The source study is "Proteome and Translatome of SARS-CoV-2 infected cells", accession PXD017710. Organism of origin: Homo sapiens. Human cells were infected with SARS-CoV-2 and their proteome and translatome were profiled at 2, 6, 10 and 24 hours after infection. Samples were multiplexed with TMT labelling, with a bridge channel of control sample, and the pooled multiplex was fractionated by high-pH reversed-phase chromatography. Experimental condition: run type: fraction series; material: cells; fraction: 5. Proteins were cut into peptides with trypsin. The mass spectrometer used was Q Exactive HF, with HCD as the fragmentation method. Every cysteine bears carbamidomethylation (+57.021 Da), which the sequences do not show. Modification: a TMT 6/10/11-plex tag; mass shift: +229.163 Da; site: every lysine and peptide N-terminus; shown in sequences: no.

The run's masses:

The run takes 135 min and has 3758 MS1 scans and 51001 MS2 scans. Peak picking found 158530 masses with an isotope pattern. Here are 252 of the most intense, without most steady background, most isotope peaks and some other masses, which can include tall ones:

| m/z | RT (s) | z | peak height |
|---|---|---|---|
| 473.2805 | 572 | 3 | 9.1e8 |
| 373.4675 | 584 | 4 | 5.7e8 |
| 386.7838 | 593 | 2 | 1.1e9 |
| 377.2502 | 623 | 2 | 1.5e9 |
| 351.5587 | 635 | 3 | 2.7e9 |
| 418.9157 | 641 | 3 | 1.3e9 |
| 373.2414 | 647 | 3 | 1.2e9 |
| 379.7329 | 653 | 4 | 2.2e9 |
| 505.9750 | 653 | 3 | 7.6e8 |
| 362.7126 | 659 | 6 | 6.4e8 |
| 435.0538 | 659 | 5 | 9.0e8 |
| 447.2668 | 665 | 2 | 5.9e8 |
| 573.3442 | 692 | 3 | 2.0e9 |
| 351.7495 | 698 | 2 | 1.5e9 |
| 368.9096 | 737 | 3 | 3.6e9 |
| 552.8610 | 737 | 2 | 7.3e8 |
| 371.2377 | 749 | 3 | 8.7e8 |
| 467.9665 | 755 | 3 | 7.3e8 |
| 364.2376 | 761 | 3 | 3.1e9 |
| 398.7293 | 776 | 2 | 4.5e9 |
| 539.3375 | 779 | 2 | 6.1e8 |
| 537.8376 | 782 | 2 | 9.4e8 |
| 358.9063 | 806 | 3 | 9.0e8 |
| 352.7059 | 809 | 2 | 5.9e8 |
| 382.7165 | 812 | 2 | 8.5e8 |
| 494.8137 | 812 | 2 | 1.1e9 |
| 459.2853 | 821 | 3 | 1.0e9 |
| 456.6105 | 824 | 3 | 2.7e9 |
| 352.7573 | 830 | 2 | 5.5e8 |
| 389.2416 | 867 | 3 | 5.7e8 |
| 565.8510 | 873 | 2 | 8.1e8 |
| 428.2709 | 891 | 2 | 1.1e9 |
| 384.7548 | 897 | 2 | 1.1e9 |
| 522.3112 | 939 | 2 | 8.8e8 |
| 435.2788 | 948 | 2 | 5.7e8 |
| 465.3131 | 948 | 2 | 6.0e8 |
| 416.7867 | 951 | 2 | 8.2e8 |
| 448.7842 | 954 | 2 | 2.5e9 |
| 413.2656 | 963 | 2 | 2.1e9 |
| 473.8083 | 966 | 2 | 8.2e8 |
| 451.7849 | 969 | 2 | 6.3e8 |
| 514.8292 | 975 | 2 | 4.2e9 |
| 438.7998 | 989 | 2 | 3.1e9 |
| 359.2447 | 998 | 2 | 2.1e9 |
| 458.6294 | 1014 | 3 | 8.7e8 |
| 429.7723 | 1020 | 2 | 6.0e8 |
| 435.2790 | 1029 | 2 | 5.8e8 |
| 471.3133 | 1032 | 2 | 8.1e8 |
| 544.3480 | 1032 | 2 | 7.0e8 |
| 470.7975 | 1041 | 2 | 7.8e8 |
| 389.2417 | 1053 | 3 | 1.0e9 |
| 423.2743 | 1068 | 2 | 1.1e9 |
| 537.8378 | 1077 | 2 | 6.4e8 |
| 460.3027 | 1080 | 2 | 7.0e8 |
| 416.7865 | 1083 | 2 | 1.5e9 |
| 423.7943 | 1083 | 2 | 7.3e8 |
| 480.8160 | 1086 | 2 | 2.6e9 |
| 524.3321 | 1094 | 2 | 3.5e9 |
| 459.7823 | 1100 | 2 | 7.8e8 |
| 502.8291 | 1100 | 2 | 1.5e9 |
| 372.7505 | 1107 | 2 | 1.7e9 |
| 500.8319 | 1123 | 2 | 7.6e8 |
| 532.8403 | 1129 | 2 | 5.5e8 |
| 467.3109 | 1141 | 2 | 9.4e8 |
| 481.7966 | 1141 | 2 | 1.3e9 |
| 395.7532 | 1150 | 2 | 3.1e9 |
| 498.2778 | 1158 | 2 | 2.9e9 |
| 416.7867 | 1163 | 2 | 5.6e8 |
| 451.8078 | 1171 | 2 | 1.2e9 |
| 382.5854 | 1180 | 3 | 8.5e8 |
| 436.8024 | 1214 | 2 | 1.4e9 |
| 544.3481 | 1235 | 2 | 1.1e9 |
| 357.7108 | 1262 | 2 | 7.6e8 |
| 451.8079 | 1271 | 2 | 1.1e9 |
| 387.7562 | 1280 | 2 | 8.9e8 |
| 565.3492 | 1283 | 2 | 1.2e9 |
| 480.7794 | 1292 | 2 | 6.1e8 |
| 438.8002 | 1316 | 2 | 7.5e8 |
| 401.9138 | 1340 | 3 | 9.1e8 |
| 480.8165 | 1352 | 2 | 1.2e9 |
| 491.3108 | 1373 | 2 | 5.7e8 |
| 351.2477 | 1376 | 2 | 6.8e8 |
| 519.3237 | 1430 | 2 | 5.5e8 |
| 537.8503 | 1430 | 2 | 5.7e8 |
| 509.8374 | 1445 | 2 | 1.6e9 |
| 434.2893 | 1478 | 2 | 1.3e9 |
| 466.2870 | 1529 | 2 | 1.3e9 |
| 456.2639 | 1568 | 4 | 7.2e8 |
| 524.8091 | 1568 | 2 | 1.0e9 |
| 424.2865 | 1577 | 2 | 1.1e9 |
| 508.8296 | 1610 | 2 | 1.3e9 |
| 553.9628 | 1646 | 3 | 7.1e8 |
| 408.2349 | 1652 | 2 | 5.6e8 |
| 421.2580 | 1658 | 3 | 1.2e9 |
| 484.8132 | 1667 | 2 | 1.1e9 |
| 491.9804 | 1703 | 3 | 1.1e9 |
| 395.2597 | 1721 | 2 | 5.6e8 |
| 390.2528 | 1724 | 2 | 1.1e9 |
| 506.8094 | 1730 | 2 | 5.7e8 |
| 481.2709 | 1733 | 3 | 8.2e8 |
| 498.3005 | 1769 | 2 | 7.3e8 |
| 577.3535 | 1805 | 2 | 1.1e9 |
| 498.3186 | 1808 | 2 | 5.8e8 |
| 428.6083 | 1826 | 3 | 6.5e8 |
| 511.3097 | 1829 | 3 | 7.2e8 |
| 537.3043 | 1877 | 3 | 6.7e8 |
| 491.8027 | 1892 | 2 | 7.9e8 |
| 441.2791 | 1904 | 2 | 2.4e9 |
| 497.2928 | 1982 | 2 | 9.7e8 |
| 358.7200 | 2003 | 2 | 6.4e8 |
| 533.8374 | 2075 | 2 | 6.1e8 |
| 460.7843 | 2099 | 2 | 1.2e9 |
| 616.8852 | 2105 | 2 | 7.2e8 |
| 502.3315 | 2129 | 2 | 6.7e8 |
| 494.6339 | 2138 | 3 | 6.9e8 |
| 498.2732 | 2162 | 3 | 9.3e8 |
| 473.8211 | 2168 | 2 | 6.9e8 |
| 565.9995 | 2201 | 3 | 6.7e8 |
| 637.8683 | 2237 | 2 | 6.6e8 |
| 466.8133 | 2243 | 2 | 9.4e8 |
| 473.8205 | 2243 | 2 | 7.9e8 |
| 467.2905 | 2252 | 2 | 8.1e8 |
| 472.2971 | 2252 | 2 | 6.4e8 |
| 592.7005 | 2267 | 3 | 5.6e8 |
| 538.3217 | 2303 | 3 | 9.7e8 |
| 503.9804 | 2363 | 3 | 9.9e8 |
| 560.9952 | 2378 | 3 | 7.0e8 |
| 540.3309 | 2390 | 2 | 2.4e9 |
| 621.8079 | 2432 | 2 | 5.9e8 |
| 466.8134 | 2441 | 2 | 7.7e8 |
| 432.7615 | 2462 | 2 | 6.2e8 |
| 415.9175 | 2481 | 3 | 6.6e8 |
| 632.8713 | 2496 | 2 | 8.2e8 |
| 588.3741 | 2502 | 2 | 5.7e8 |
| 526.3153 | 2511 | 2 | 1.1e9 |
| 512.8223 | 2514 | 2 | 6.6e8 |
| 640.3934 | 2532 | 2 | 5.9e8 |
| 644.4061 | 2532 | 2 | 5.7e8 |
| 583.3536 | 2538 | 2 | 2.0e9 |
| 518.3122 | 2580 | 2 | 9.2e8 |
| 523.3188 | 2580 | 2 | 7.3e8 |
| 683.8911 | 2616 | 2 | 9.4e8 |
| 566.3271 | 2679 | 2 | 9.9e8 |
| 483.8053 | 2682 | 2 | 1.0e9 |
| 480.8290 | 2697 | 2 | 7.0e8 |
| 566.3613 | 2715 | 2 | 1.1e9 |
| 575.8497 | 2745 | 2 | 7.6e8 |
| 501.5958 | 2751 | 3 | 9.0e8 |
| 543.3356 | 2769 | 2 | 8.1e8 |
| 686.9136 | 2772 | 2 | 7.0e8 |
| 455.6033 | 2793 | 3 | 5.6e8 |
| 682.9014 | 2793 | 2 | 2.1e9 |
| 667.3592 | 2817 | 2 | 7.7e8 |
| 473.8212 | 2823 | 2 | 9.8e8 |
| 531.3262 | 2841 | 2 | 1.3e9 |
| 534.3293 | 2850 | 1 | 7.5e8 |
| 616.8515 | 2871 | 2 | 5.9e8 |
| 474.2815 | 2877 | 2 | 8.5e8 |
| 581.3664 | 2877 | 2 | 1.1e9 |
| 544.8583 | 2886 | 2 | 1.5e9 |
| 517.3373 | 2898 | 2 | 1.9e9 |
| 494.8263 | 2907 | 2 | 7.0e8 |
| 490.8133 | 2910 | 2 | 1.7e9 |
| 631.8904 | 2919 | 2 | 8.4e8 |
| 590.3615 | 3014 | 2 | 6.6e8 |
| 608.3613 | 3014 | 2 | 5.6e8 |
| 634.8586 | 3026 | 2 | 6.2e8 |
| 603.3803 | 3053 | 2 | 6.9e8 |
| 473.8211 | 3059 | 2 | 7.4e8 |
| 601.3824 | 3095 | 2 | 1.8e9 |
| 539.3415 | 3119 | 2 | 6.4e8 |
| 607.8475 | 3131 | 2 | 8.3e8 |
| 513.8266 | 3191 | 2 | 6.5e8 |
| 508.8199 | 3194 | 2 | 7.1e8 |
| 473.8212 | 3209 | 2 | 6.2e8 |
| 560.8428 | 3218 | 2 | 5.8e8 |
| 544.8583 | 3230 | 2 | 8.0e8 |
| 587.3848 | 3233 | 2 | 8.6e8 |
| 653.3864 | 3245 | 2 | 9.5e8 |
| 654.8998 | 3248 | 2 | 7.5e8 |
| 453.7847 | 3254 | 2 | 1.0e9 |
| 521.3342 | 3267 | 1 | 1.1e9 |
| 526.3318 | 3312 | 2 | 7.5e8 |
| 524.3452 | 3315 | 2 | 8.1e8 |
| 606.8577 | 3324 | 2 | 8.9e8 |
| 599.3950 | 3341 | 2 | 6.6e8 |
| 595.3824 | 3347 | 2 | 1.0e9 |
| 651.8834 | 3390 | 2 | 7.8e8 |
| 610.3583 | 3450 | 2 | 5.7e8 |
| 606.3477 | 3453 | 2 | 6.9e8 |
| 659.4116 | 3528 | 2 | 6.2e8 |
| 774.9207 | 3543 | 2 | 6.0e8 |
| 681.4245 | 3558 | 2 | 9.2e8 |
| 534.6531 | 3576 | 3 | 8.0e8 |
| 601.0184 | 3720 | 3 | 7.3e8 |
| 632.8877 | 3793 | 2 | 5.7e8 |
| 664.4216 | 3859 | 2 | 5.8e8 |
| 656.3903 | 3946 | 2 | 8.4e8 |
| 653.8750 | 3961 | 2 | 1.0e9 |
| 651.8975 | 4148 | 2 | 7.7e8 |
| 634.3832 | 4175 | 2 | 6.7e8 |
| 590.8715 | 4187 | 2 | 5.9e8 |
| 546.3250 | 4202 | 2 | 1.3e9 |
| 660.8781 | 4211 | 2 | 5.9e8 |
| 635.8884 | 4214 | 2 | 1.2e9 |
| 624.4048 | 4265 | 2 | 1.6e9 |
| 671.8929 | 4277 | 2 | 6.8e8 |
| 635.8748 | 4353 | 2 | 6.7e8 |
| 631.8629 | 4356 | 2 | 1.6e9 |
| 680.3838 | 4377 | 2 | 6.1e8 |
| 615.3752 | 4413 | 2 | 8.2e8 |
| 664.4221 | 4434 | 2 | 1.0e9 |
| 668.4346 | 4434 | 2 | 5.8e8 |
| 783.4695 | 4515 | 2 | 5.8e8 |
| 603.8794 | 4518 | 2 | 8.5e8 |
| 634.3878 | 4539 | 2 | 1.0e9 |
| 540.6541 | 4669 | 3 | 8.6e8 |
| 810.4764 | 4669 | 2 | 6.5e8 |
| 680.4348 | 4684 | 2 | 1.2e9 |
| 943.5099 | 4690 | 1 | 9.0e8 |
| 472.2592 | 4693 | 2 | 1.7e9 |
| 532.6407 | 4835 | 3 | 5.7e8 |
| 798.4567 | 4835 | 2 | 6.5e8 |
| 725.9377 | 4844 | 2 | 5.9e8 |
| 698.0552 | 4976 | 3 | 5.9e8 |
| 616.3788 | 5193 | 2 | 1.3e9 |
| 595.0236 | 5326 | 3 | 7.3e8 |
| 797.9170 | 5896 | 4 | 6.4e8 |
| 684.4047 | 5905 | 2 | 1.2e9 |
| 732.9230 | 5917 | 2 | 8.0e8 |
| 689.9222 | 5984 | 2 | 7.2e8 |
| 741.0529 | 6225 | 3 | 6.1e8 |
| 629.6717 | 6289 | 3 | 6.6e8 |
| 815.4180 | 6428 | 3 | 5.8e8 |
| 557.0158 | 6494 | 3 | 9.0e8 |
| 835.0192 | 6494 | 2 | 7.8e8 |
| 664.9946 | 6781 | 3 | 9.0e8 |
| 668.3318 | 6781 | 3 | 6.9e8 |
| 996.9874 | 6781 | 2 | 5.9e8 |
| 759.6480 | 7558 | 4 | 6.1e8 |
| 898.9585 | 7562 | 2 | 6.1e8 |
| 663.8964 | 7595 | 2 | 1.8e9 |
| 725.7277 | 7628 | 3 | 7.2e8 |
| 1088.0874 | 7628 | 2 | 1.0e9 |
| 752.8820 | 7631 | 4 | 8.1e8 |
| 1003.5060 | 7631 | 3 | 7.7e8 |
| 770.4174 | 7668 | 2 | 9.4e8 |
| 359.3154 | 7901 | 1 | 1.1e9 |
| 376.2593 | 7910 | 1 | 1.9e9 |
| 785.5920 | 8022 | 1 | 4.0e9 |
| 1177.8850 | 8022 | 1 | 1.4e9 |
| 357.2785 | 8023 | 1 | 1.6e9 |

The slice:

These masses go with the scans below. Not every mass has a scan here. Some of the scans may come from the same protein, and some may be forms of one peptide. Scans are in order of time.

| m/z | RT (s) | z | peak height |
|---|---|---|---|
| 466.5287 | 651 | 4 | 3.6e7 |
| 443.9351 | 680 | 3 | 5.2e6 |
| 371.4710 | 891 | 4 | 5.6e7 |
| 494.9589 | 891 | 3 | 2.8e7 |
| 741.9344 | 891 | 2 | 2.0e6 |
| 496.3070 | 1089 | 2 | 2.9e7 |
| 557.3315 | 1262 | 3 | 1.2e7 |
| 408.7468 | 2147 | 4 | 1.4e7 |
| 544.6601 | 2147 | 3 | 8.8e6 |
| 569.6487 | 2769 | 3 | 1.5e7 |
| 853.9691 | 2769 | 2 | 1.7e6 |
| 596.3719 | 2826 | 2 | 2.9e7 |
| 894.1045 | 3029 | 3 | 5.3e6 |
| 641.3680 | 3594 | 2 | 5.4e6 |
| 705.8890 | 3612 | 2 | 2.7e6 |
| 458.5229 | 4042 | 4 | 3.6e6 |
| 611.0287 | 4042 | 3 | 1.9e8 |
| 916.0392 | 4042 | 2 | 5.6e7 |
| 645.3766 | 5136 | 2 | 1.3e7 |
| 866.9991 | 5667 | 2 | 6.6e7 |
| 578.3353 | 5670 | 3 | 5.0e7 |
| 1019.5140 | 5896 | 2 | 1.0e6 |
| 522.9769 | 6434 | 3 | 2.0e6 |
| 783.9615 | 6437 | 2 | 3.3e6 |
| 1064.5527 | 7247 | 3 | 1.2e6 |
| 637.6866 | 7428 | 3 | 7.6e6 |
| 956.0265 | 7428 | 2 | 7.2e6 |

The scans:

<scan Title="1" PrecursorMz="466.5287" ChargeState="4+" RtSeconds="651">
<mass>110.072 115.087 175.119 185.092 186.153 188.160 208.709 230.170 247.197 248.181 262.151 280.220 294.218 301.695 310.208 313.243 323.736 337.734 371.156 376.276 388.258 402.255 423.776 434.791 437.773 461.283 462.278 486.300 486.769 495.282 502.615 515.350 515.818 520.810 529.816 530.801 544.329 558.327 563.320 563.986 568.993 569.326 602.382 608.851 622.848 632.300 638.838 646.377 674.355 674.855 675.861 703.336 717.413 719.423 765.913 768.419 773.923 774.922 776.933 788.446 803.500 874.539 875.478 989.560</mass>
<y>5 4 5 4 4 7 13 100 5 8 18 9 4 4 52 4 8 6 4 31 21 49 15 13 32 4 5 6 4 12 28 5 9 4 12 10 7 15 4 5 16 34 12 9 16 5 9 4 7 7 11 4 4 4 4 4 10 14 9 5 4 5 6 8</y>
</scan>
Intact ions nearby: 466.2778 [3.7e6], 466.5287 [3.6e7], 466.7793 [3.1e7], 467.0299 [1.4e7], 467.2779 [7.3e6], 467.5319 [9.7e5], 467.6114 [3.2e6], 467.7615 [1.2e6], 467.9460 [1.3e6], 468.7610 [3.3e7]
ID: KSEAPSGESRK (confidence 99%)
Source protein: Eukaryotic translation initiation factor 3 subunit C-like protein (EIF3CL, B5ME19) (or a close relative)
Fragment matches: 185.092 internal PS, 230.170 cleaved tag, 294.218 b1++, 301.695 y3-NH3++, 310.208 y3++, 337.734 b2++, 371.156 internal PSGE, 376.276 y1, 402.255 b3++, 437.773 b4++, 486.300 b5++, 486.769 y7-NH3++, 495.282 y7++, 515.350 y2-NH3, 520.810 b6-H2O++, 529.816 b6++, 530.801 y8++, 558.327 b7++, 602.382 y3-NH3, 622.848 b8++, 638.838 y10++, 788.446 y5-NH3, 803.500 b3, 874.539 b4, 875.478 y6-NH3, 989.560 y7

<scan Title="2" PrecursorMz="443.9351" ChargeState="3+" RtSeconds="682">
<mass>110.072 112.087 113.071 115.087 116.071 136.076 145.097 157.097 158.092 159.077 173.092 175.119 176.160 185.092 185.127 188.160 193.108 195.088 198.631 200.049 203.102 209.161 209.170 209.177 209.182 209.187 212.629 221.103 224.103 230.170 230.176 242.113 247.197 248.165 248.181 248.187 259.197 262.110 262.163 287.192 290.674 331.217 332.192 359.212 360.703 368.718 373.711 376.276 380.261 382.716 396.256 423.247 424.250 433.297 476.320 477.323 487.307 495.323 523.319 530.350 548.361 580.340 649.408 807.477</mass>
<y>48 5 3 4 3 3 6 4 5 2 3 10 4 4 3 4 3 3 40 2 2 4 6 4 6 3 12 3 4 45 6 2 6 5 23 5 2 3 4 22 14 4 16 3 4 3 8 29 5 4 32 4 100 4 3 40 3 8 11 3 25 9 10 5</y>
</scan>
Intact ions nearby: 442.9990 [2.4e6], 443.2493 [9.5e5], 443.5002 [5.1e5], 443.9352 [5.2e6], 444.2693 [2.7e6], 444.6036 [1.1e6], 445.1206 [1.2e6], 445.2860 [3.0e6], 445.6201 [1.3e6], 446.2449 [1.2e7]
ID: GHVGTTATK (confidence 99%)
Source protein: Target of rapamycin complex 2 subunit MAPKAP1 (MAPKAP1, Q9BPZ7)
Fragment matches: 110.072 immonium H, 145.097 internal TA-CO, 157.097 internal VG, 159.077 internal GT, 173.092 internal TA, 185.092 internal TT-H2O, 203.102 internal TT, 212.629 b2++, 230.170 cleaved tag, 259.197 a1, 262.163 b3++, 287.192 b1, 290.674 b4++, 332.192 b5-H2O++, 376.276 y1, 382.716 b6-H2O++, 396.256 a2, 424.250 b2, 477.323 y2, 495.323 a3, 523.319 b3, 530.350 y3-H2O, 548.361 y3, 580.340 b4, 649.408 y4, 807.477 y6

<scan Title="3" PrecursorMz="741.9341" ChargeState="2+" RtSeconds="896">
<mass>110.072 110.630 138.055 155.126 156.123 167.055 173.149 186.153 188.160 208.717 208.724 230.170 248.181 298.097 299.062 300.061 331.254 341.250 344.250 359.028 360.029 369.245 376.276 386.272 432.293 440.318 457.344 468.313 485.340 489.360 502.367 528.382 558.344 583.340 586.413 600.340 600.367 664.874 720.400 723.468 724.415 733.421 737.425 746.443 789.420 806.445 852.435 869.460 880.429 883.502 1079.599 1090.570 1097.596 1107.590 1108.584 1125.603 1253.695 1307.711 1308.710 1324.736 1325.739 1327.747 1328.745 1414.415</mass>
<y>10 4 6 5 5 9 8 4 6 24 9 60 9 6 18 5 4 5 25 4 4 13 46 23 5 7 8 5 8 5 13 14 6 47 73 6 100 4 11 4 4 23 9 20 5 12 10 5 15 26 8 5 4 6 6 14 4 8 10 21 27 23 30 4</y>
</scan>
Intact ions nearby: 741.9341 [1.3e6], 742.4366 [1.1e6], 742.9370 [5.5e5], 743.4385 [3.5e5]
ID: RVDHCPIK (confidence 99%)
Source protein: Peptidyl-prolyl cis-trans isomerase FKBP2 (FKBP2, P26885)
Fragment matches: 110.072 immonium H, 230.170 cleaved tag, 298.097 internal HC, 376.276 y1, 386.272 b1, 457.344 a2, 468.313 b2-NH3, 485.340 b2, 489.360 y2, 583.340 b3-NH3, 586.413 y3, 600.367 b3, 720.400 b4-NH3, 733.421 precursor-NH3++, 737.425 b4, 746.443 y4, 880.429 b5-NH3, 883.502 y5, 1079.599 a7, 1090.570 b7-NH3, 1097.596 y7, 1107.590 b7

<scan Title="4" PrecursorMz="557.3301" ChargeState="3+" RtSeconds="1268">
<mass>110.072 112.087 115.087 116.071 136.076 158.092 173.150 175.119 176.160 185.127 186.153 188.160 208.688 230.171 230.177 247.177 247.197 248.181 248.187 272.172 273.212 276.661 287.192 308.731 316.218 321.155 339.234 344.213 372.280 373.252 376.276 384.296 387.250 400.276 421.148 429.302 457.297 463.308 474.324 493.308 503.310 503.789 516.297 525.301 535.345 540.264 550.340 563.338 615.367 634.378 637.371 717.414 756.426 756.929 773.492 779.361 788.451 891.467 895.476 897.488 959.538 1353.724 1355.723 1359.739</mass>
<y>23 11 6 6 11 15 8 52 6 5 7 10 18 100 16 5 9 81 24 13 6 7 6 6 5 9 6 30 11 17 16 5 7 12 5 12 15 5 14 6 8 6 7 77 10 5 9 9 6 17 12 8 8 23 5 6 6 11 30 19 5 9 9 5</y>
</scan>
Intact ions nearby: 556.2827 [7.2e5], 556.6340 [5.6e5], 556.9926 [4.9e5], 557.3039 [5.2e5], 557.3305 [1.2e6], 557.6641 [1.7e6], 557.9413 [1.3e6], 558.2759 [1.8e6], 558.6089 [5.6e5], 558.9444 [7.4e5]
ID: GKEPYSSSK (confidence 90%)
Source protein: 3-keto-steroid reductase/17-beta-hydroxysteroid dehydrogenase 7 (HSD17B7, P56937)
Fragment matches: 136.076 immonium Y, 230.171 cleaved tag, 287.192 b1, 376.276 y1, 387.250 b3++, 463.308 y2, 550.340 y3, 637.371 y4, 773.492 b3, 897.488 y6

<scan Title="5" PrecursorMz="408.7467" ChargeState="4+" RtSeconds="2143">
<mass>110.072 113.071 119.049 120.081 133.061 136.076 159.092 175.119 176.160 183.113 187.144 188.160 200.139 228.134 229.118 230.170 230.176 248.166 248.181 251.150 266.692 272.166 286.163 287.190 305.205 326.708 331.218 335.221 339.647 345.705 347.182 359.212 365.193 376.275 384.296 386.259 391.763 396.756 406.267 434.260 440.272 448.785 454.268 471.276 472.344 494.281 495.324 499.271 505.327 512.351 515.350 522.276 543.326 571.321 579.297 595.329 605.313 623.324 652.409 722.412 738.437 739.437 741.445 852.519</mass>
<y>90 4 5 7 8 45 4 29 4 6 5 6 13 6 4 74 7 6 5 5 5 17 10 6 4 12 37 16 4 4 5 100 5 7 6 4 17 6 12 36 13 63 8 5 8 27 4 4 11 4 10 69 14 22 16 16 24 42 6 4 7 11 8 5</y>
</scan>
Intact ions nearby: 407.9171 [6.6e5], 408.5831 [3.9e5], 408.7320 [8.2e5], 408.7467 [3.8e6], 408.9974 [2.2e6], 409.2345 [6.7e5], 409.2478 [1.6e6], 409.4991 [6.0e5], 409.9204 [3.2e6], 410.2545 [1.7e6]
ID: EYTINIHKR (confidence 99%)
Source protein: Large ribosomal subunit protein eL31 (RPL31, P62899)
Fragment matches: 110.072 immonium H, 136.076 immonium Y, 175.119 y1, 200.139 internal IN-CO, 228.134 internal IN, 230.170 cleaved tag, 251.150 internal IH, 266.692 y2++, 326.708 y3-NH3++, 331.218 a1, 335.221 y3++, 359.212 b1, 365.193 internal NIH, 391.763 y4++, 440.272 y5-NH3++, 448.785 y5++, 494.281 a2, 495.324 internal HK, 505.327 y6++, 515.350 y2-NH3, 522.276 b2, 595.329 a3, 605.313 b3-H2O, 623.324 b3, 652.409 y3-NH3

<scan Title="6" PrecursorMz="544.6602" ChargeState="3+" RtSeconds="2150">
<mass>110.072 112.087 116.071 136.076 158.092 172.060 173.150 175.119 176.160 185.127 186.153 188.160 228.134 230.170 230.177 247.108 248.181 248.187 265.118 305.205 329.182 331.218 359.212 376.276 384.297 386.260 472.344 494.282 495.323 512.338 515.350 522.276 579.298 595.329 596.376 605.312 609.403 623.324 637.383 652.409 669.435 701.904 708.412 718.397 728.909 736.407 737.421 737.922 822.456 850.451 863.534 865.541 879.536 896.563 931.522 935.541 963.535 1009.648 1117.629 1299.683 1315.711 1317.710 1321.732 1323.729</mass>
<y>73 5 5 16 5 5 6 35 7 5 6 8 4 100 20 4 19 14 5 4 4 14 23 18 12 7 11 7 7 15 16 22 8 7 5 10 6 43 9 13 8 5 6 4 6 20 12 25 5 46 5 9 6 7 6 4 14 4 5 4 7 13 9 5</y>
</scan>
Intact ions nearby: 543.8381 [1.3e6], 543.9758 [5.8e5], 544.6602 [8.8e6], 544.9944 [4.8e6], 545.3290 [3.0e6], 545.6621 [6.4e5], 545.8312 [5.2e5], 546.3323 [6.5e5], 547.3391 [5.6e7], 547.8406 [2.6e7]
Same neutral mass as scan 5, at another charge and at about the same time. Recurring here: scan 5's b1, b2, b3 and y1.
ID: EYTINIHKR (confidence 99%)
Source protein: Large ribosomal subunit protein eL31 (RPL31, P62899)
Fragment matches: 110.072 immonium H, 112.087 immonium R-NH3, 136.076 immonium Y, 158.092 y1-NH3, 175.119 y1, 228.134 internal IN, 230.170 cleaved tag, 247.108 internal YT-H2O, 265.118 internal YT, 329.182 internal TIN, 331.218 a1, 359.212 b1, 494.282 a2, 495.323 internal HK, 515.350 y2-NH3, 522.276 b2, 595.329 a3, 605.312 b3-H2O, 623.324 b3, 637.383 y8++, 652.409 y3-NH3, 669.435 y3, 708.412 a4, 718.397 b4-H2O, 736.407 b4, 822.456 a5, 850.451 b5, 879.536 y5-NH3, 896.563 y5, 935.541 a6, 963.535 b6, 1009.648 y6

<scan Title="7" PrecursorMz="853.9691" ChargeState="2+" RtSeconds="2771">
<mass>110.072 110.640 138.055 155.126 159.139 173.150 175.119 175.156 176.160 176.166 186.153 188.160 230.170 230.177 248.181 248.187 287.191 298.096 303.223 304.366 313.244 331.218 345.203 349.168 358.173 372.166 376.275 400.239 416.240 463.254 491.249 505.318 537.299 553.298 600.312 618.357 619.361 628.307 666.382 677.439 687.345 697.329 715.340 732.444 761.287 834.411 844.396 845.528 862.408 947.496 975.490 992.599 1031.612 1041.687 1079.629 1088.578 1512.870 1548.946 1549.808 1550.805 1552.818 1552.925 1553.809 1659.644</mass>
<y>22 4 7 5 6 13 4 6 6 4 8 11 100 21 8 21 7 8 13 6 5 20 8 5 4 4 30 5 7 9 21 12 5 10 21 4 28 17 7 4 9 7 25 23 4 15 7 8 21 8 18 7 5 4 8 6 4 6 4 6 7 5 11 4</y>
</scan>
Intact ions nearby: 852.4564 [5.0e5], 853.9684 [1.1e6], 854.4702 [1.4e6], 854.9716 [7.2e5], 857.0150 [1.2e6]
ID: TCHSFIINEK (confidence 99%)
Source protein: Eukaryotic translation initiation factor 3 subunit C-like protein (EIF3CL, B5ME19) (or a close relative)
Fragment matches: 110.072 immonium H, 230.170 cleaved tag, 298.096 internal CH, 303.223 a1, 331.218 b1, 372.166 internal HSF, 376.275 y1, 463.254 a2, 491.249 b2, 505.318 y2, 600.312 a3, 619.361 y3, 628.307 b3, 687.345 a4, 697.329 b4-H2O, 715.340 b4, 732.444 y4, 834.411 a5, 844.396 b5-H2O, 845.528 y5, 862.408 b5, 947.496 a6, 975.490 b6, 992.599 y6, 1079.629 y7, 1088.578 b7

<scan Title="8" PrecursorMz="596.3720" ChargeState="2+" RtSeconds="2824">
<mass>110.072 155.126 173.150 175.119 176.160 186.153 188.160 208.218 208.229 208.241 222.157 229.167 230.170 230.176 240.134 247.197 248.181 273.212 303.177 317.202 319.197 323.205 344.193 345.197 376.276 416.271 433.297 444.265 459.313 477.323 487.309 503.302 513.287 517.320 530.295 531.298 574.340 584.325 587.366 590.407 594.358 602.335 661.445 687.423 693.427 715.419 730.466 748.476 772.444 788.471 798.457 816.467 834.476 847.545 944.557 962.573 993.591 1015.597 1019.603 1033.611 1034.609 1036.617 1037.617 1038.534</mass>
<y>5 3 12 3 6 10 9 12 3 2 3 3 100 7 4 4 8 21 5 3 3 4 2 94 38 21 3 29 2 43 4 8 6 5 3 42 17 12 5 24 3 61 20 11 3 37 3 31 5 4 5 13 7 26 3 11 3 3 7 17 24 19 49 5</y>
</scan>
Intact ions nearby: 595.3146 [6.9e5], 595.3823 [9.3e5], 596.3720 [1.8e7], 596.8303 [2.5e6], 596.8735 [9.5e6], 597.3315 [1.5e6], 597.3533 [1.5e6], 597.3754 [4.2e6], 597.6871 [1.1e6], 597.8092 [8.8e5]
ID: DVSALTK (confidence 99%)
Source protein: RNA-binding protein PNO1 (PNO1, Q9NRX1)
Fragment matches: 230.170 cleaved tag, 317.202 a1, 345.197 b1, 376.276 y1, 416.271 a2, 444.265 b2, 459.313 y2-H2O, 477.323 y2, 503.302 a3, 513.287 b3-H2O, 531.298 b3, 574.340 a4, 584.325 b4-H2O, 587.366 precursor-H2O++, 590.407 y3, 602.335 b4, 661.445 y4, 687.423 a5, 715.419 b5, 730.466 y5-H2O, 748.476 y5, 788.471 a6, 798.457 b6-H2O, 816.467 b6, 847.545 y6

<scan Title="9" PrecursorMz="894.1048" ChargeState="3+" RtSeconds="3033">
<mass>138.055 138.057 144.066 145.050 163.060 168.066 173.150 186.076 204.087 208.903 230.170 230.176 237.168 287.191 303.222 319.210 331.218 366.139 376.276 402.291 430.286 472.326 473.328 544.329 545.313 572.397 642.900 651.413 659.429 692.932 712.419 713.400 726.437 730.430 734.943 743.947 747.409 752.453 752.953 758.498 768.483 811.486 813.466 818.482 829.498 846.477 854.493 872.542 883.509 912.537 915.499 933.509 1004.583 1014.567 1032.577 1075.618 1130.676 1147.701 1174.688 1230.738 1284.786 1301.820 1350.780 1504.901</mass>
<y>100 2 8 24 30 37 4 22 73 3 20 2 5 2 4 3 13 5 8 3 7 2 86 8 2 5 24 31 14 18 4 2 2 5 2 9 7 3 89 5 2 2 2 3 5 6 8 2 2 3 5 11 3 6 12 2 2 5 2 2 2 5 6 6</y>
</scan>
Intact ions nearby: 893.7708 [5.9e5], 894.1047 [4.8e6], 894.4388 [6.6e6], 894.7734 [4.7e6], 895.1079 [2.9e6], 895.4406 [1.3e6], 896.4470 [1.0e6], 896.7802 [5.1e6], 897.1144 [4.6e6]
ID: TVN(+1378.48)VSVPK (confidence 90%)
Source protein: Lipid scramblase CLPTM1L (CLPTM1L, Q96KA5)
Fragment matches: 138.055 HexNAc fragment oxonium, 144.066 HexNAc fragment oxonium, 168.066 HexNAc-2H2O oxonium, 186.076 HexNAc-H2O oxonium, 204.087 HexNAc oxonium, 230.170 cleaved tag, 237.168 y2++, 303.222 a1, 331.218 b1, 366.139 HexHexNAc oxonium, 376.276 y1, 402.291 a2, 430.286 b2, 473.328 y2, 544.329 b3, 572.397 y3, 651.413 Y0++, 659.429 y4, 712.419 b5-H2O, 713.400 b5-NH3, 730.430 b5, 752.953 Y1++, 758.498 y5, 811.486 b6-H2O, 829.498 b6, 854.493 Y2++, 872.542 y6, 1301.820 Y0, 1504.901 Y1

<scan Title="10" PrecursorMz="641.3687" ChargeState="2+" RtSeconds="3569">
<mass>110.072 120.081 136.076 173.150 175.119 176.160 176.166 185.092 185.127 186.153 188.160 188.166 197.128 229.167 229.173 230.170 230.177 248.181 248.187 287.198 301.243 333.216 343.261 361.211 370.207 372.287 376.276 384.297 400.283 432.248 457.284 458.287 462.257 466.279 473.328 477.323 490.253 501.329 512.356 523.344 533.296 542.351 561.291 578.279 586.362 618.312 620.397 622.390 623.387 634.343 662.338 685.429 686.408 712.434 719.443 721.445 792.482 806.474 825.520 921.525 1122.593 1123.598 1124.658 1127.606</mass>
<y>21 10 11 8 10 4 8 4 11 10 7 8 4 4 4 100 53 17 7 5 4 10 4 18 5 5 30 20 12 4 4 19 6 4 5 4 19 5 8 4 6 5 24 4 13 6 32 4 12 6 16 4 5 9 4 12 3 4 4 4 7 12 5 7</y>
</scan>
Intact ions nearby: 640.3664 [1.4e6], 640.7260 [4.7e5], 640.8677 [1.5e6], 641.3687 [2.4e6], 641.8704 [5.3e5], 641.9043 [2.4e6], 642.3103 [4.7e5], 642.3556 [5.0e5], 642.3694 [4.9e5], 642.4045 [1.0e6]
ID: MEATPFK (confidence 99%)
Source protein: Phosphatidylinositol 4-kinase alpha (PI4KA, P42356) (or a close relative)
Fragment matches: 120.081 immonium F, 230.170 cleaved tag, 333.216 a1, 361.211 b1, 376.276 y1, 462.257 a2, 490.253 b2, 523.344 y2, 533.296 a3, 561.291 b3, 620.397 y3, 634.343 a4, 662.338 b4, 721.445 y4, 792.482 y5, 921.525 y6

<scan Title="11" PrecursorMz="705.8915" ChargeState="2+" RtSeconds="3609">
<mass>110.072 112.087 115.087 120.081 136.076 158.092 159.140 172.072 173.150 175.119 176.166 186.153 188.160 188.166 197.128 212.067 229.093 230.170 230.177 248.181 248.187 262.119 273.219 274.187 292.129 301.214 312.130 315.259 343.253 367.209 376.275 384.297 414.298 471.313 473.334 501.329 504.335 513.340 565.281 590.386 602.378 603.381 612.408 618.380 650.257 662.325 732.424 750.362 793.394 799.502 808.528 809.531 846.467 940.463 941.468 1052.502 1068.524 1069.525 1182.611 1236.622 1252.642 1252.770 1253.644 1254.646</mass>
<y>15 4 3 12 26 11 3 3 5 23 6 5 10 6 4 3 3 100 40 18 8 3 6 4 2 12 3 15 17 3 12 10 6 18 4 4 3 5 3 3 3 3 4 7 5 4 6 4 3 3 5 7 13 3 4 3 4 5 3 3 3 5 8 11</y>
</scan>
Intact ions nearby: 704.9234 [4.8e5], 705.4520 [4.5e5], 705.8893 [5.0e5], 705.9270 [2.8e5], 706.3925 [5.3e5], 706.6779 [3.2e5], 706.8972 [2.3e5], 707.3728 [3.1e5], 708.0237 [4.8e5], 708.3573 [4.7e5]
ID: IQFNNYQVR (confidence 99%)
Source protein: ATP-binding cassette sub-family C member 2 (ABCC2, Q92887)
Fragment matches: 112.087 immonium R-NH3, 120.081 immonium F, 136.076 immonium Y, 158.092 y1-NH3, 175.119 y1, 230.170 cleaved tag, 274.187 y2, 315.259 a1, 343.253 b1, 471.313 b2, 590.386 a3, 618.380 b3, 662.325 y5-NH3, 732.424 b4, 793.394 y6, 846.467 b5, 940.463 y7, 1068.524 y8

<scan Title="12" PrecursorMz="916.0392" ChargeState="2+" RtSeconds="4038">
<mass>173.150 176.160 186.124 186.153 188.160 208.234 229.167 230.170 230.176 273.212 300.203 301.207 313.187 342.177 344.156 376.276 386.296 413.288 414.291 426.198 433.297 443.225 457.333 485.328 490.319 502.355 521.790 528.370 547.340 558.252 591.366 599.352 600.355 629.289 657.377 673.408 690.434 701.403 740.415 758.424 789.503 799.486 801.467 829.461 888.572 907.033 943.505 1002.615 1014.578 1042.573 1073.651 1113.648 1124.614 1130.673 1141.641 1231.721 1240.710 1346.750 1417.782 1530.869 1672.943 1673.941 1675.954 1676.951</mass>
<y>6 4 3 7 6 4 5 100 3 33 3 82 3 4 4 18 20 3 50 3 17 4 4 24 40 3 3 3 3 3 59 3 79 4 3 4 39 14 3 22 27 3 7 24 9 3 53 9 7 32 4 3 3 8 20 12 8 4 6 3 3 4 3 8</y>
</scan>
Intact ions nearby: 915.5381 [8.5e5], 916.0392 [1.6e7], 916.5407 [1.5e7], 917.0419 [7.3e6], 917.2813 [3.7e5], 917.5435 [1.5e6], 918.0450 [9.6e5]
ID: AIADTGANVVVTGGK (confidence 99%)
Source protein: T-complex protein 1 subunit theta (CCT8, P50990)
Fragment matches: 230.170 cleaved tag, 273.212 a1, 301.207 b1, 313.187 internal NVV, 342.177 internal GANV, 344.156 internal TGAN, 376.276 y1, 386.296 a2, 414.291 b2, 433.297 y2, 457.333 a3, 485.328 b3, 490.319 y3, 591.366 y4, 600.355 b4, 673.408 y5-NH3, 690.434 y5, 701.403 b5, 740.415 b6-H2O, 758.424 b6, 789.503 y6, 801.467 a7, 829.461 b7, 888.572 y7, 907.033 precursor-H2O++, 943.505 b8, 1002.615 y8, 1014.578 a9, 1042.573 b9, 1073.651 y9, 1113.648 y10-NH3, 1124.614 b10-NH3, 1130.673 y10, 1141.641 b10, 1231.721 y11, 1240.710 b11, 1346.750 y12, 1417.782 y13, 1530.869 y14

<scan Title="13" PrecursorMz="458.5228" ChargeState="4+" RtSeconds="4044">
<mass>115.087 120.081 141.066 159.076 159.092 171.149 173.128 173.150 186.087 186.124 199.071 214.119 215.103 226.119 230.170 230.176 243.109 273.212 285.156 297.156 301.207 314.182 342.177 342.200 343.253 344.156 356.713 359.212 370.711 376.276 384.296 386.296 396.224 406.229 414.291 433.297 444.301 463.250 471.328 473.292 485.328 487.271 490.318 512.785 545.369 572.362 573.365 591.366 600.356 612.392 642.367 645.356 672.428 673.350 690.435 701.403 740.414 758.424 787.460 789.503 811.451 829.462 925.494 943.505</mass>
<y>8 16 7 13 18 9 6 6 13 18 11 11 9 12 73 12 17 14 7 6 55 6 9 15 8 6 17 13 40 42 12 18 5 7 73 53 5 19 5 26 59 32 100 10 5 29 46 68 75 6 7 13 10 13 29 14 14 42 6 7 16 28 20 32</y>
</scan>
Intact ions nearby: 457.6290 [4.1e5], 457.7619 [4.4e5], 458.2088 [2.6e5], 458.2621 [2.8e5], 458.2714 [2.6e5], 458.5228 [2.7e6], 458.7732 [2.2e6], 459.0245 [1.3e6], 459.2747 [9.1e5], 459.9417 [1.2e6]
The same neutral mass as scan 12, at another charge and at about the same time. Shared peaks include that scan's b7, b8, y1, y2, y3, y4, y5 and y6.
ID: AIADTGANVVVTGGK (confidence 99%)
Source protein: T-complex protein 1 subunit theta (CCT8, P50990)
Fragment matches: 141.066 internal TG-H2O, 159.076 internal TG, 186.087 internal AN, 186.124 internal NV-CO, 214.119 internal NV, 230.170 cleaved tag, 243.109 internal GAN, 273.212 a1, 285.156 internal ANV, 301.207 b1, 342.177 internal GANV, 344.156 internal TGAN, 376.276 y1, 386.296 a2, 414.291 b2, 433.297 y2, 473.292 y3-NH3, 485.328 b3, 490.318 y3, 572.362 a4, 591.366 y4, 600.356 b4, 672.428 y5-H2O, 690.435 y5, 701.403 b5, 740.414 b6-H2O, 758.424 b6, 789.503 y6, 811.451 b7-H2O, 829.462 b7, 925.494 b8-H2O, 943.505 b8

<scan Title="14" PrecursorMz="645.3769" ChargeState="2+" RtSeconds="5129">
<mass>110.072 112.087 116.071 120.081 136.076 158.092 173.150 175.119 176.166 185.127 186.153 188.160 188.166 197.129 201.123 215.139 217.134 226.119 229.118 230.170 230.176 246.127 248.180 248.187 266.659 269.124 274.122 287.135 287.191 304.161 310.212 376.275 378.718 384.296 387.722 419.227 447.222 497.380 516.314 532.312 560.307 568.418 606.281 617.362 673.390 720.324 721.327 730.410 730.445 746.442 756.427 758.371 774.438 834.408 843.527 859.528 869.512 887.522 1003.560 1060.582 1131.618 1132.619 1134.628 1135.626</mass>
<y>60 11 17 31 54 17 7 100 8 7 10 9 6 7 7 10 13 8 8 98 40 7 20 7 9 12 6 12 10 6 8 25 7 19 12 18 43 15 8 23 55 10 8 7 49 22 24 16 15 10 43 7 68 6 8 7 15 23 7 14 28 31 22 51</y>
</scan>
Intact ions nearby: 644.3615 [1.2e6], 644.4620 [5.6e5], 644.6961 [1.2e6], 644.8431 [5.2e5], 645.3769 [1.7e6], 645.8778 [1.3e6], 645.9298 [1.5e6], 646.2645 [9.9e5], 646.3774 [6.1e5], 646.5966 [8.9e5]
ID: GCILTLVER (confidence 99%)
Source protein: Eukaryotic translation initiation factor 3 subunit C-like protein (EIF3CL, B5ME19) (or a close relative)
Fragment matches: 112.087 immonium R-NH3, 158.092 y1-NH3, 175.119 y1, 230.170 cleaved tag, 287.135 y2-NH3, 287.191 b1, 304.161 y2, 419.227 a2, 447.222 b2, 516.314 y4, 532.312 a3, 560.307 b3, 617.362 y5, 673.390 b4, 730.445 y6, 746.442 a5, 756.427 b5-H2O, 774.438 b5, 843.527 y7, 859.528 a6, 869.512 b6-H2O, 887.522 b6, 1003.560 y8

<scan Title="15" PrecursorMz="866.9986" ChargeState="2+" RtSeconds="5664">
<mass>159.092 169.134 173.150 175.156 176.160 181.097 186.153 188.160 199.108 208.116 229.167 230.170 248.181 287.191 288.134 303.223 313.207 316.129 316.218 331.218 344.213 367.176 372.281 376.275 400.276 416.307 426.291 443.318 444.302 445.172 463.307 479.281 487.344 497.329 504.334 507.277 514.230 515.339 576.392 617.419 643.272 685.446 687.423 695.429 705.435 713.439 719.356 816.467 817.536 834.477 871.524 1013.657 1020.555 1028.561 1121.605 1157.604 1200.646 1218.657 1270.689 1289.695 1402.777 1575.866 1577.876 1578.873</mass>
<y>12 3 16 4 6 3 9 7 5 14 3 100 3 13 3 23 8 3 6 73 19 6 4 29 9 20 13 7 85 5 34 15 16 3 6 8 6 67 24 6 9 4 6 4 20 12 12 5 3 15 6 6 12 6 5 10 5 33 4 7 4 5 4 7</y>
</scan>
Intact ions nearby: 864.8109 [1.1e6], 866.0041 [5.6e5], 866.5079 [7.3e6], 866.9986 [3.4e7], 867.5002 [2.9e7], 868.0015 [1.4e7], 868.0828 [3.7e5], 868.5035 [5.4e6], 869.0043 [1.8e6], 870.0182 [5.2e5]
ID: TLAPTWEELSK (confidence 99%)
Source protein: Thioredoxin domain-containing protein 5 (TXNDC5, Q8NBS9)
Fragment matches: 159.092 immonium W, 181.097 internal PT-H2O, 199.108 internal PT, 230.170 cleaved tag, 288.134 internal TW, 303.223 a1, 316.129 internal WE, 331.218 b1, 376.275 y1, 416.307 a2, 426.291 b2-H2O, 444.302 b2, 445.172 internal WEE, 463.307 y2, 487.344 a3, 497.329 b3-H2O, 514.230 internal PTWE, 515.339 b3, 576.392 y3, 643.272 internal PTWEE, 685.446 a5, 687.423 y4-H2O, 695.429 b5-H2O, 705.435 y4, 713.439 b5, 816.467 y5-H2O, 834.477 y5, 1020.555 y6, 1028.561 b7, 1121.605 y7, 1157.604 b8, 1200.646 y8-H2O, 1218.657 y8, 1270.689 b9, 1289.695 y9, 1402.777 y10

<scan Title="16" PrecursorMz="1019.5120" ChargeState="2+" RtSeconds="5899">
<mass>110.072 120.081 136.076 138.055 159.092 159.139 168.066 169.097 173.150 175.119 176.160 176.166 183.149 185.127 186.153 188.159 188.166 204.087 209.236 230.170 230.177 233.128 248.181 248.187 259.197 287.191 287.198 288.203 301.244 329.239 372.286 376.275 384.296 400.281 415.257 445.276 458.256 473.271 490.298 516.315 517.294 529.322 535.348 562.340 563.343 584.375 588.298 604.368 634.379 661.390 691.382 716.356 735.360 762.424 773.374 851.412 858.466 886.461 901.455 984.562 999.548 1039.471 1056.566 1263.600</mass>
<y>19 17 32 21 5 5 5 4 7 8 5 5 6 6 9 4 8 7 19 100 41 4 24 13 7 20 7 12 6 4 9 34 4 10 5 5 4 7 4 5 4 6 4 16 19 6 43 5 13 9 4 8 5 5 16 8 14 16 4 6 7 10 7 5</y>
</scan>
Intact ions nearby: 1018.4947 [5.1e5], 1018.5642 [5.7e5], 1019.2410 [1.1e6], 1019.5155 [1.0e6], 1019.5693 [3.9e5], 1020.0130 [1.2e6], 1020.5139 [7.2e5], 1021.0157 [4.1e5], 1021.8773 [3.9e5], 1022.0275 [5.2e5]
ID: GWDQGLLGMCEGEK (confidence 99%)
Source protein: Peptidyl-prolyl cis-trans isomerase FKBP2 (FKBP2, P26885)
Fragment matches: 159.092 immonium W, 230.170 cleaved tag, 259.197 a1, 287.191 b1, 376.275 y1, 445.276 a2, 473.271 b2, 562.340 y3, 588.298 b3, 691.382 y4, 716.356 b4, 773.374 b5, 851.412 y5, 858.466 a6, 886.461 b6, 999.548 b7, 1039.471 y7, 1056.566 b8

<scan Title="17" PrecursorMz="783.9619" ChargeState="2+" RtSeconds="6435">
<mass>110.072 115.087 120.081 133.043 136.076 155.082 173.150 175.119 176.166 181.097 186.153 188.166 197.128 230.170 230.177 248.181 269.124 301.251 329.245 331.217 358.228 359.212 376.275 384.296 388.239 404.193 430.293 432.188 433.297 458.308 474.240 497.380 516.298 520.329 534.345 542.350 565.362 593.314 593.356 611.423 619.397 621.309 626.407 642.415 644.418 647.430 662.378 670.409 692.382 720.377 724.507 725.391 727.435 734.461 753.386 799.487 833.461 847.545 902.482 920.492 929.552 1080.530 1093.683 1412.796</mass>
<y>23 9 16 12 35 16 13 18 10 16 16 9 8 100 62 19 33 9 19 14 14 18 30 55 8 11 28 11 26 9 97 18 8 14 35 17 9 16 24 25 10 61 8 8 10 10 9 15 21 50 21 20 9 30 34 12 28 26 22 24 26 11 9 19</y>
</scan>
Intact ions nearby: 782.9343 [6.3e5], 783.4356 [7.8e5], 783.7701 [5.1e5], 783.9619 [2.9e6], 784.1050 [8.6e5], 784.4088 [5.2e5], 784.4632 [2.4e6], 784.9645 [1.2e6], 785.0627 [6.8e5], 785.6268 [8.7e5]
ID: EDFVLSITGK (confidence 99%)
Source protein: Nuclear factor 1 C-type (NFIC, P08651)
Fragment matches: 120.081 immonium F, 230.170 cleaved tag, 331.217 a1, 359.212 b1, 376.275 y1, 433.297 y2, 474.240 b2, 534.345 y3, 593.314 a3, 621.309 b3, 647.430 y4, 692.382 a4, 720.377 b4, 734.461 y5, 833.461 b5, 847.545 y6, 902.482 b6-H2O, 920.492 b6, 1093.683 y8

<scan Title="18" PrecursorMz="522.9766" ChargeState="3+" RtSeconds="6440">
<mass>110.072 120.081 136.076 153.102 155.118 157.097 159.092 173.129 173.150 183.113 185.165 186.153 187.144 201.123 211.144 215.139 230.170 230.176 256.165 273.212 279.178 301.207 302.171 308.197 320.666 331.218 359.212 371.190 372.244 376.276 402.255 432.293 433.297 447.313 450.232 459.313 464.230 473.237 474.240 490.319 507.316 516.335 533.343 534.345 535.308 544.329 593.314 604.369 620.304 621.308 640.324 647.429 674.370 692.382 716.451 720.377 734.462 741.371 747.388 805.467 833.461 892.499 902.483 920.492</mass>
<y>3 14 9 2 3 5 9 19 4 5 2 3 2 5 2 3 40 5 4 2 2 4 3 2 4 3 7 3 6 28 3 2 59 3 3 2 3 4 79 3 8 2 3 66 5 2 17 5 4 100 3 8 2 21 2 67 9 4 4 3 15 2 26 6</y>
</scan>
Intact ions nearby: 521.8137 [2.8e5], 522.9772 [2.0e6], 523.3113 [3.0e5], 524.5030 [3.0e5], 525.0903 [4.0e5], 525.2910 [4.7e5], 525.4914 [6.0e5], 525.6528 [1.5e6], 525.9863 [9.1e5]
Same neutral mass as scan 17, in a different charge state and at about the same time. Recurring here: scan 17's b4, b5, b6, y1, y2, y3, y4 and y5.
ID: EDFVLSITGK (confidence 99%)
Source protein: Nuclear factor 1 C-type (NFIC, P08651)
Fragment matches: 120.081 immonium F, 173.129 internal LS-CO, 183.113 internal LS-H2O, 187.144 internal IT-CO, 201.123 internal LS, 215.139 internal IT, 230.170 cleaved tag, 302.171 internal SIT, 331.218 a1, 359.212 b1, 376.276 y1, 433.297 y2, 474.240 b2, 516.335 y3-H2O, 534.345 y3, 593.314 a3, 621.308 b3, 647.429 y4, 692.382 a4, 716.451 y5-H2O, 720.377 b4, 734.462 y5, 805.467 a5, 833.461 b5, 892.499 a6, 902.483 b6-H2O, 920.492 b6

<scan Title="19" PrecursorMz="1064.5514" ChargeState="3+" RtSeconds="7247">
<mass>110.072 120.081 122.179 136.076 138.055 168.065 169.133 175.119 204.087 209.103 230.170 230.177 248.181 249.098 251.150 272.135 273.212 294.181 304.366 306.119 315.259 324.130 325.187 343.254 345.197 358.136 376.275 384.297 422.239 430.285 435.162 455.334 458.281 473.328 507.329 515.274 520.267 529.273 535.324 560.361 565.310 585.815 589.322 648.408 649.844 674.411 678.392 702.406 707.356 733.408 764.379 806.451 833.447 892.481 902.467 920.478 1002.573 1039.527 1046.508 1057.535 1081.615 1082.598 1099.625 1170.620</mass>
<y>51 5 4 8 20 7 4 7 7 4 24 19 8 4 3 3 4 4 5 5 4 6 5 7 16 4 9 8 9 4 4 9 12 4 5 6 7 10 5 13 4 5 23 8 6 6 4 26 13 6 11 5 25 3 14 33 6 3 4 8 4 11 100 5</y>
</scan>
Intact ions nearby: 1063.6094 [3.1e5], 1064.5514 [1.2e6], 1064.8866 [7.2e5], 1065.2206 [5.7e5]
ID: DLMLMSHLQDNIQHADPPVQILYNR via the M+1 peak (confidence 99%)
Source protein: Eukaryotic translation initiation factor 3 subunit C-like protein (EIF3CL, B5ME19) (or a close relative)
Fragment matches: 110.072 immonium H, 136.076 immonium Y, 175.119 y1, 209.103 internal HA, 230.170 cleaved tag, 251.150 internal HL, 272.135 y2-NH3, 294.181 internal PPV, 324.130 internal HAD, 325.187 internal PVQ, 345.197 b1, 358.136 internal QDN, 422.239 internal PPVQ, 430.285 a2, 458.281 b2, 520.267 b7-H2O++, 529.273 b7++, 535.324 internal PPVQI, 565.310 y4, 585.815 b8++, 589.322 b3, 648.408 internal PPVQIL, 649.844 b9++, 674.411 a4, 678.392 y5, 702.406 b4, 707.356 b10++, 764.379 b11++, 806.451 y6, 833.447 b5, 892.481 a6, 902.467 b6-H2O, 920.478 b6, 1002.573 y8, 1039.527 b7-H2O, 1046.508 b16++, 1057.535 b7, 1082.598 y9-NH3, 1099.625 y9, 1170.620 b8

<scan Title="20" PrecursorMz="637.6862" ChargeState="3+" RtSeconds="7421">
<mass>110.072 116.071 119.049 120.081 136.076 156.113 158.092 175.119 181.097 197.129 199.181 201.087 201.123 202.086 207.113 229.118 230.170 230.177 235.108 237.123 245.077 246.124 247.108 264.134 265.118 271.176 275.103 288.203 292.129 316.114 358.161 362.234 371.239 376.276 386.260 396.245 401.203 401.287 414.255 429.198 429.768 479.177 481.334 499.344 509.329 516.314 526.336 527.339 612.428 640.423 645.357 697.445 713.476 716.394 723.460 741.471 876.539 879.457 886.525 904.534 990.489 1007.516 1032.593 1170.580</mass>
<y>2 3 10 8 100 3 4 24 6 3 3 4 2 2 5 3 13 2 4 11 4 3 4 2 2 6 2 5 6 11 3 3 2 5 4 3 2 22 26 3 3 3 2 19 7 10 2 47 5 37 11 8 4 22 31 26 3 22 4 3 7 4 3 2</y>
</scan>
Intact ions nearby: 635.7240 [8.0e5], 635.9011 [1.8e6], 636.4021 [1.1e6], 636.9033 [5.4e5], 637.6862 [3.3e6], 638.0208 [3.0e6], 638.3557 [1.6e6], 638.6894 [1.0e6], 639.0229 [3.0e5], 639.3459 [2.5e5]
ID: PSILTYQYAEDLIR (confidence 99%)
Source protein: Haloacid dehalogenase-like hydrolase domain-containing 5 (HDHD5, Q9BXW7)
Fragment matches: 136.076 immonium Y, 158.092 y1-NH3, 175.119 y1, 201.087 internal AE, 201.123 internal SI, 207.113 internal YA-CO, 229.118 internal DL, 230.170 cleaved tag, 235.108 internal YA, 237.123 internal TY-CO, 245.077 internal ED, 247.108 internal TY-H2O, 264.134 internal YQ-CO, 265.118 internal TY, 271.176 y2-NH3, 288.203 y2, 292.129 internal YQ, 316.114 internal AED, 358.161 internal EDL, 386.260 a2, 396.245 b2-H2O, 401.287 y3, 414.255 b2, 429.198 internal AEDL, 479.177 internal YAED, 499.344 a3, 509.329 b3-H2O, 516.314 y4, 527.339 b3, 612.428 a4, 640.423 b4, 645.357 y5, 713.476 a5, 716.394 y6, 723.460 b5-H2O, 741.471 b5, 876.539 a6, 879.457 y7, 886.525 b6-H2O, 904.534 b6, 990.489 y8-NH3, 1007.516 y8, 1032.593 b7, 1170.580 y9

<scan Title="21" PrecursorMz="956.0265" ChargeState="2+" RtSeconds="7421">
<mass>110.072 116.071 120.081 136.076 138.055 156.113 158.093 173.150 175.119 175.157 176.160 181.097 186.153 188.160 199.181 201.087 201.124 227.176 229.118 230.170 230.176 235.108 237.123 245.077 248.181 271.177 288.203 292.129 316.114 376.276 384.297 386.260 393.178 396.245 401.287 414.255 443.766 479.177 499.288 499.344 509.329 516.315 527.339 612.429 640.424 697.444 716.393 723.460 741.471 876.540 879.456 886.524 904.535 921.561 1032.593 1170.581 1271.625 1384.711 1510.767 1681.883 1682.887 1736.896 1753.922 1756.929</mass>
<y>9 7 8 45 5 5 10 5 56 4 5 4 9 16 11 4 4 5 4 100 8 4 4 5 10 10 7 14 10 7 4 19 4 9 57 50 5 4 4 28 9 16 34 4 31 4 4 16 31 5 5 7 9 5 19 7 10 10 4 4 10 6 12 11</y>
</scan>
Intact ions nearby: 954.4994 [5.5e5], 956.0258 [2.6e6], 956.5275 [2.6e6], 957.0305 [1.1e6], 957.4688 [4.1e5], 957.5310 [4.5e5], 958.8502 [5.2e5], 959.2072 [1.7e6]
Same neutral mass as scan 20, in a different charge state and at about the same time. The peaks in common include scan 20's b7, y1, y2, y3, y4, y6, y7 and y9.
ID: PSILTYQYAEDLIR (confidence 99%)
Source protein: Haloacid dehalogenase-like hydrolase domain-containing 5 (HDHD5, Q9BXW7)
Fragment matches: 136.076 immonium Y, 158.093 y1-NH3, 175.119 y1, 199.181 internal IL-CO, 201.087 internal AE, 201.124 internal SI, 227.176 internal IL, 229.118 internal DL, 230.170 cleaved tag, 235.108 internal YA, 245.077 internal ED, 271.177 y2-NH3, 288.203 y2, 292.129 internal YQ, 316.114 internal AED, 386.260 a2, 393.178 internal TYQ, 396.245 b2-H2O, 401.287 y3, 414.255 b2, 479.177 internal YAED, 499.288 y4-NH3, 499.344 a3, 509.329 b3-H2O, 516.315 y4, 527.339 b3, 612.429 a4, 640.424 b4, 716.393 y6, 723.460 b5-H2O, 741.471 b5, 876.540 a6, 879.456 y7, 886.524 b6-H2O, 904.535 b6, 1032.593 b7, 1170.581 y9, 1271.625 y10, 1384.711 y11, 1510.767 b11

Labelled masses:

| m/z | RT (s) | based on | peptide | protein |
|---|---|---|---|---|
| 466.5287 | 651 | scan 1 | KSEAPSGESRK | EIF3CL (or a close relative) |
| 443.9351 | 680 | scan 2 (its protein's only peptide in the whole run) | GHVGTTATK | MAPKAP1 (rests on one peptide) |
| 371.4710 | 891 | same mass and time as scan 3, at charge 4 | RVDHCPIK | FKBP2 |
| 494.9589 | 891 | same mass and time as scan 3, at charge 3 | RVDHCPIK | FKBP2 |
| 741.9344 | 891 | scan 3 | RVDHCPIK | FKBP2 |
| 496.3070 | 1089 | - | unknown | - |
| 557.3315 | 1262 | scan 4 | GKEPYSSSK | HSD17B7 |
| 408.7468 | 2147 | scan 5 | EYTINIHKR | RPL31 |
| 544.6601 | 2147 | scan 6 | EYTINIHKR | RPL31 |
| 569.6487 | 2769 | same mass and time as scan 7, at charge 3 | TCHSFIINEK | EIF3CL (or a close relative) |
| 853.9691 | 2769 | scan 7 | TCHSFIINEK | EIF3CL (or a close relative) |
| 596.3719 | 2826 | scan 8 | DVSALTK | PNO1 |
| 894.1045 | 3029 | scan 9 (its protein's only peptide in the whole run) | TVN(+1378.48)VSVPK | CLPTM1L (rests on one peptide) |
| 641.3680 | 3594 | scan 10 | MEATPFK | PI4KA (or a close relative) |
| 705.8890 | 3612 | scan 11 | IQFNNYQVR | ABCC2 |
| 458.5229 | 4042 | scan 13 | AIADTGANVVVTGGK | CCT8 |
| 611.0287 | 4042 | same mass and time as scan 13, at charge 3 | AIADTGANVVVTGGK | CCT8 |
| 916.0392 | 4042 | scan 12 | AIADTGANVVVTGGK | CCT8 |
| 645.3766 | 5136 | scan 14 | GCILTLVER | EIF3CL (or a close relative) |
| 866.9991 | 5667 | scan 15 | TLAPTWEELSK | TXNDC5 |
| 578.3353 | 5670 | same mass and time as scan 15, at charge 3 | TLAPTWEELSK | TXNDC5 |
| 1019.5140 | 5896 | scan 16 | GWDQGLLGMCEGEK | FKBP2 |
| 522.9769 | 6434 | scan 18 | EDFVLSITGK | NFIC |
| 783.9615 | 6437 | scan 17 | EDFVLSITGK | NFIC |
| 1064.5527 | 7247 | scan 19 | DLMLMSHLQDNIQHADPPVQILYNR via the M+1 peak | EIF3CL (or a close relative) |
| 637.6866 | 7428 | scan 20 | PSILTYQYAEDLIR | HDHD5 |
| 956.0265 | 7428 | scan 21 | PSILTYQYAEDLIR | HDHD5 |

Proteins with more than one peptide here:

- Scans 1, 7, 14 and 19: 4 peptides of Eukaryotic translation initiation factor 3 subunit C-like protein (EIF3CL, B5ME19). These scans cover residues 200-210, 443-451, 588-612 and 752-761 of its 914 residues. Each could also come from a close relative.
- Scans 3 and 16: 2 peptides of Peptidyl-prolyl cis-trans isomerase FKBP2 (FKBP2, P26885). These scans cover residues 38-45 and 88-101 of its 142 residues.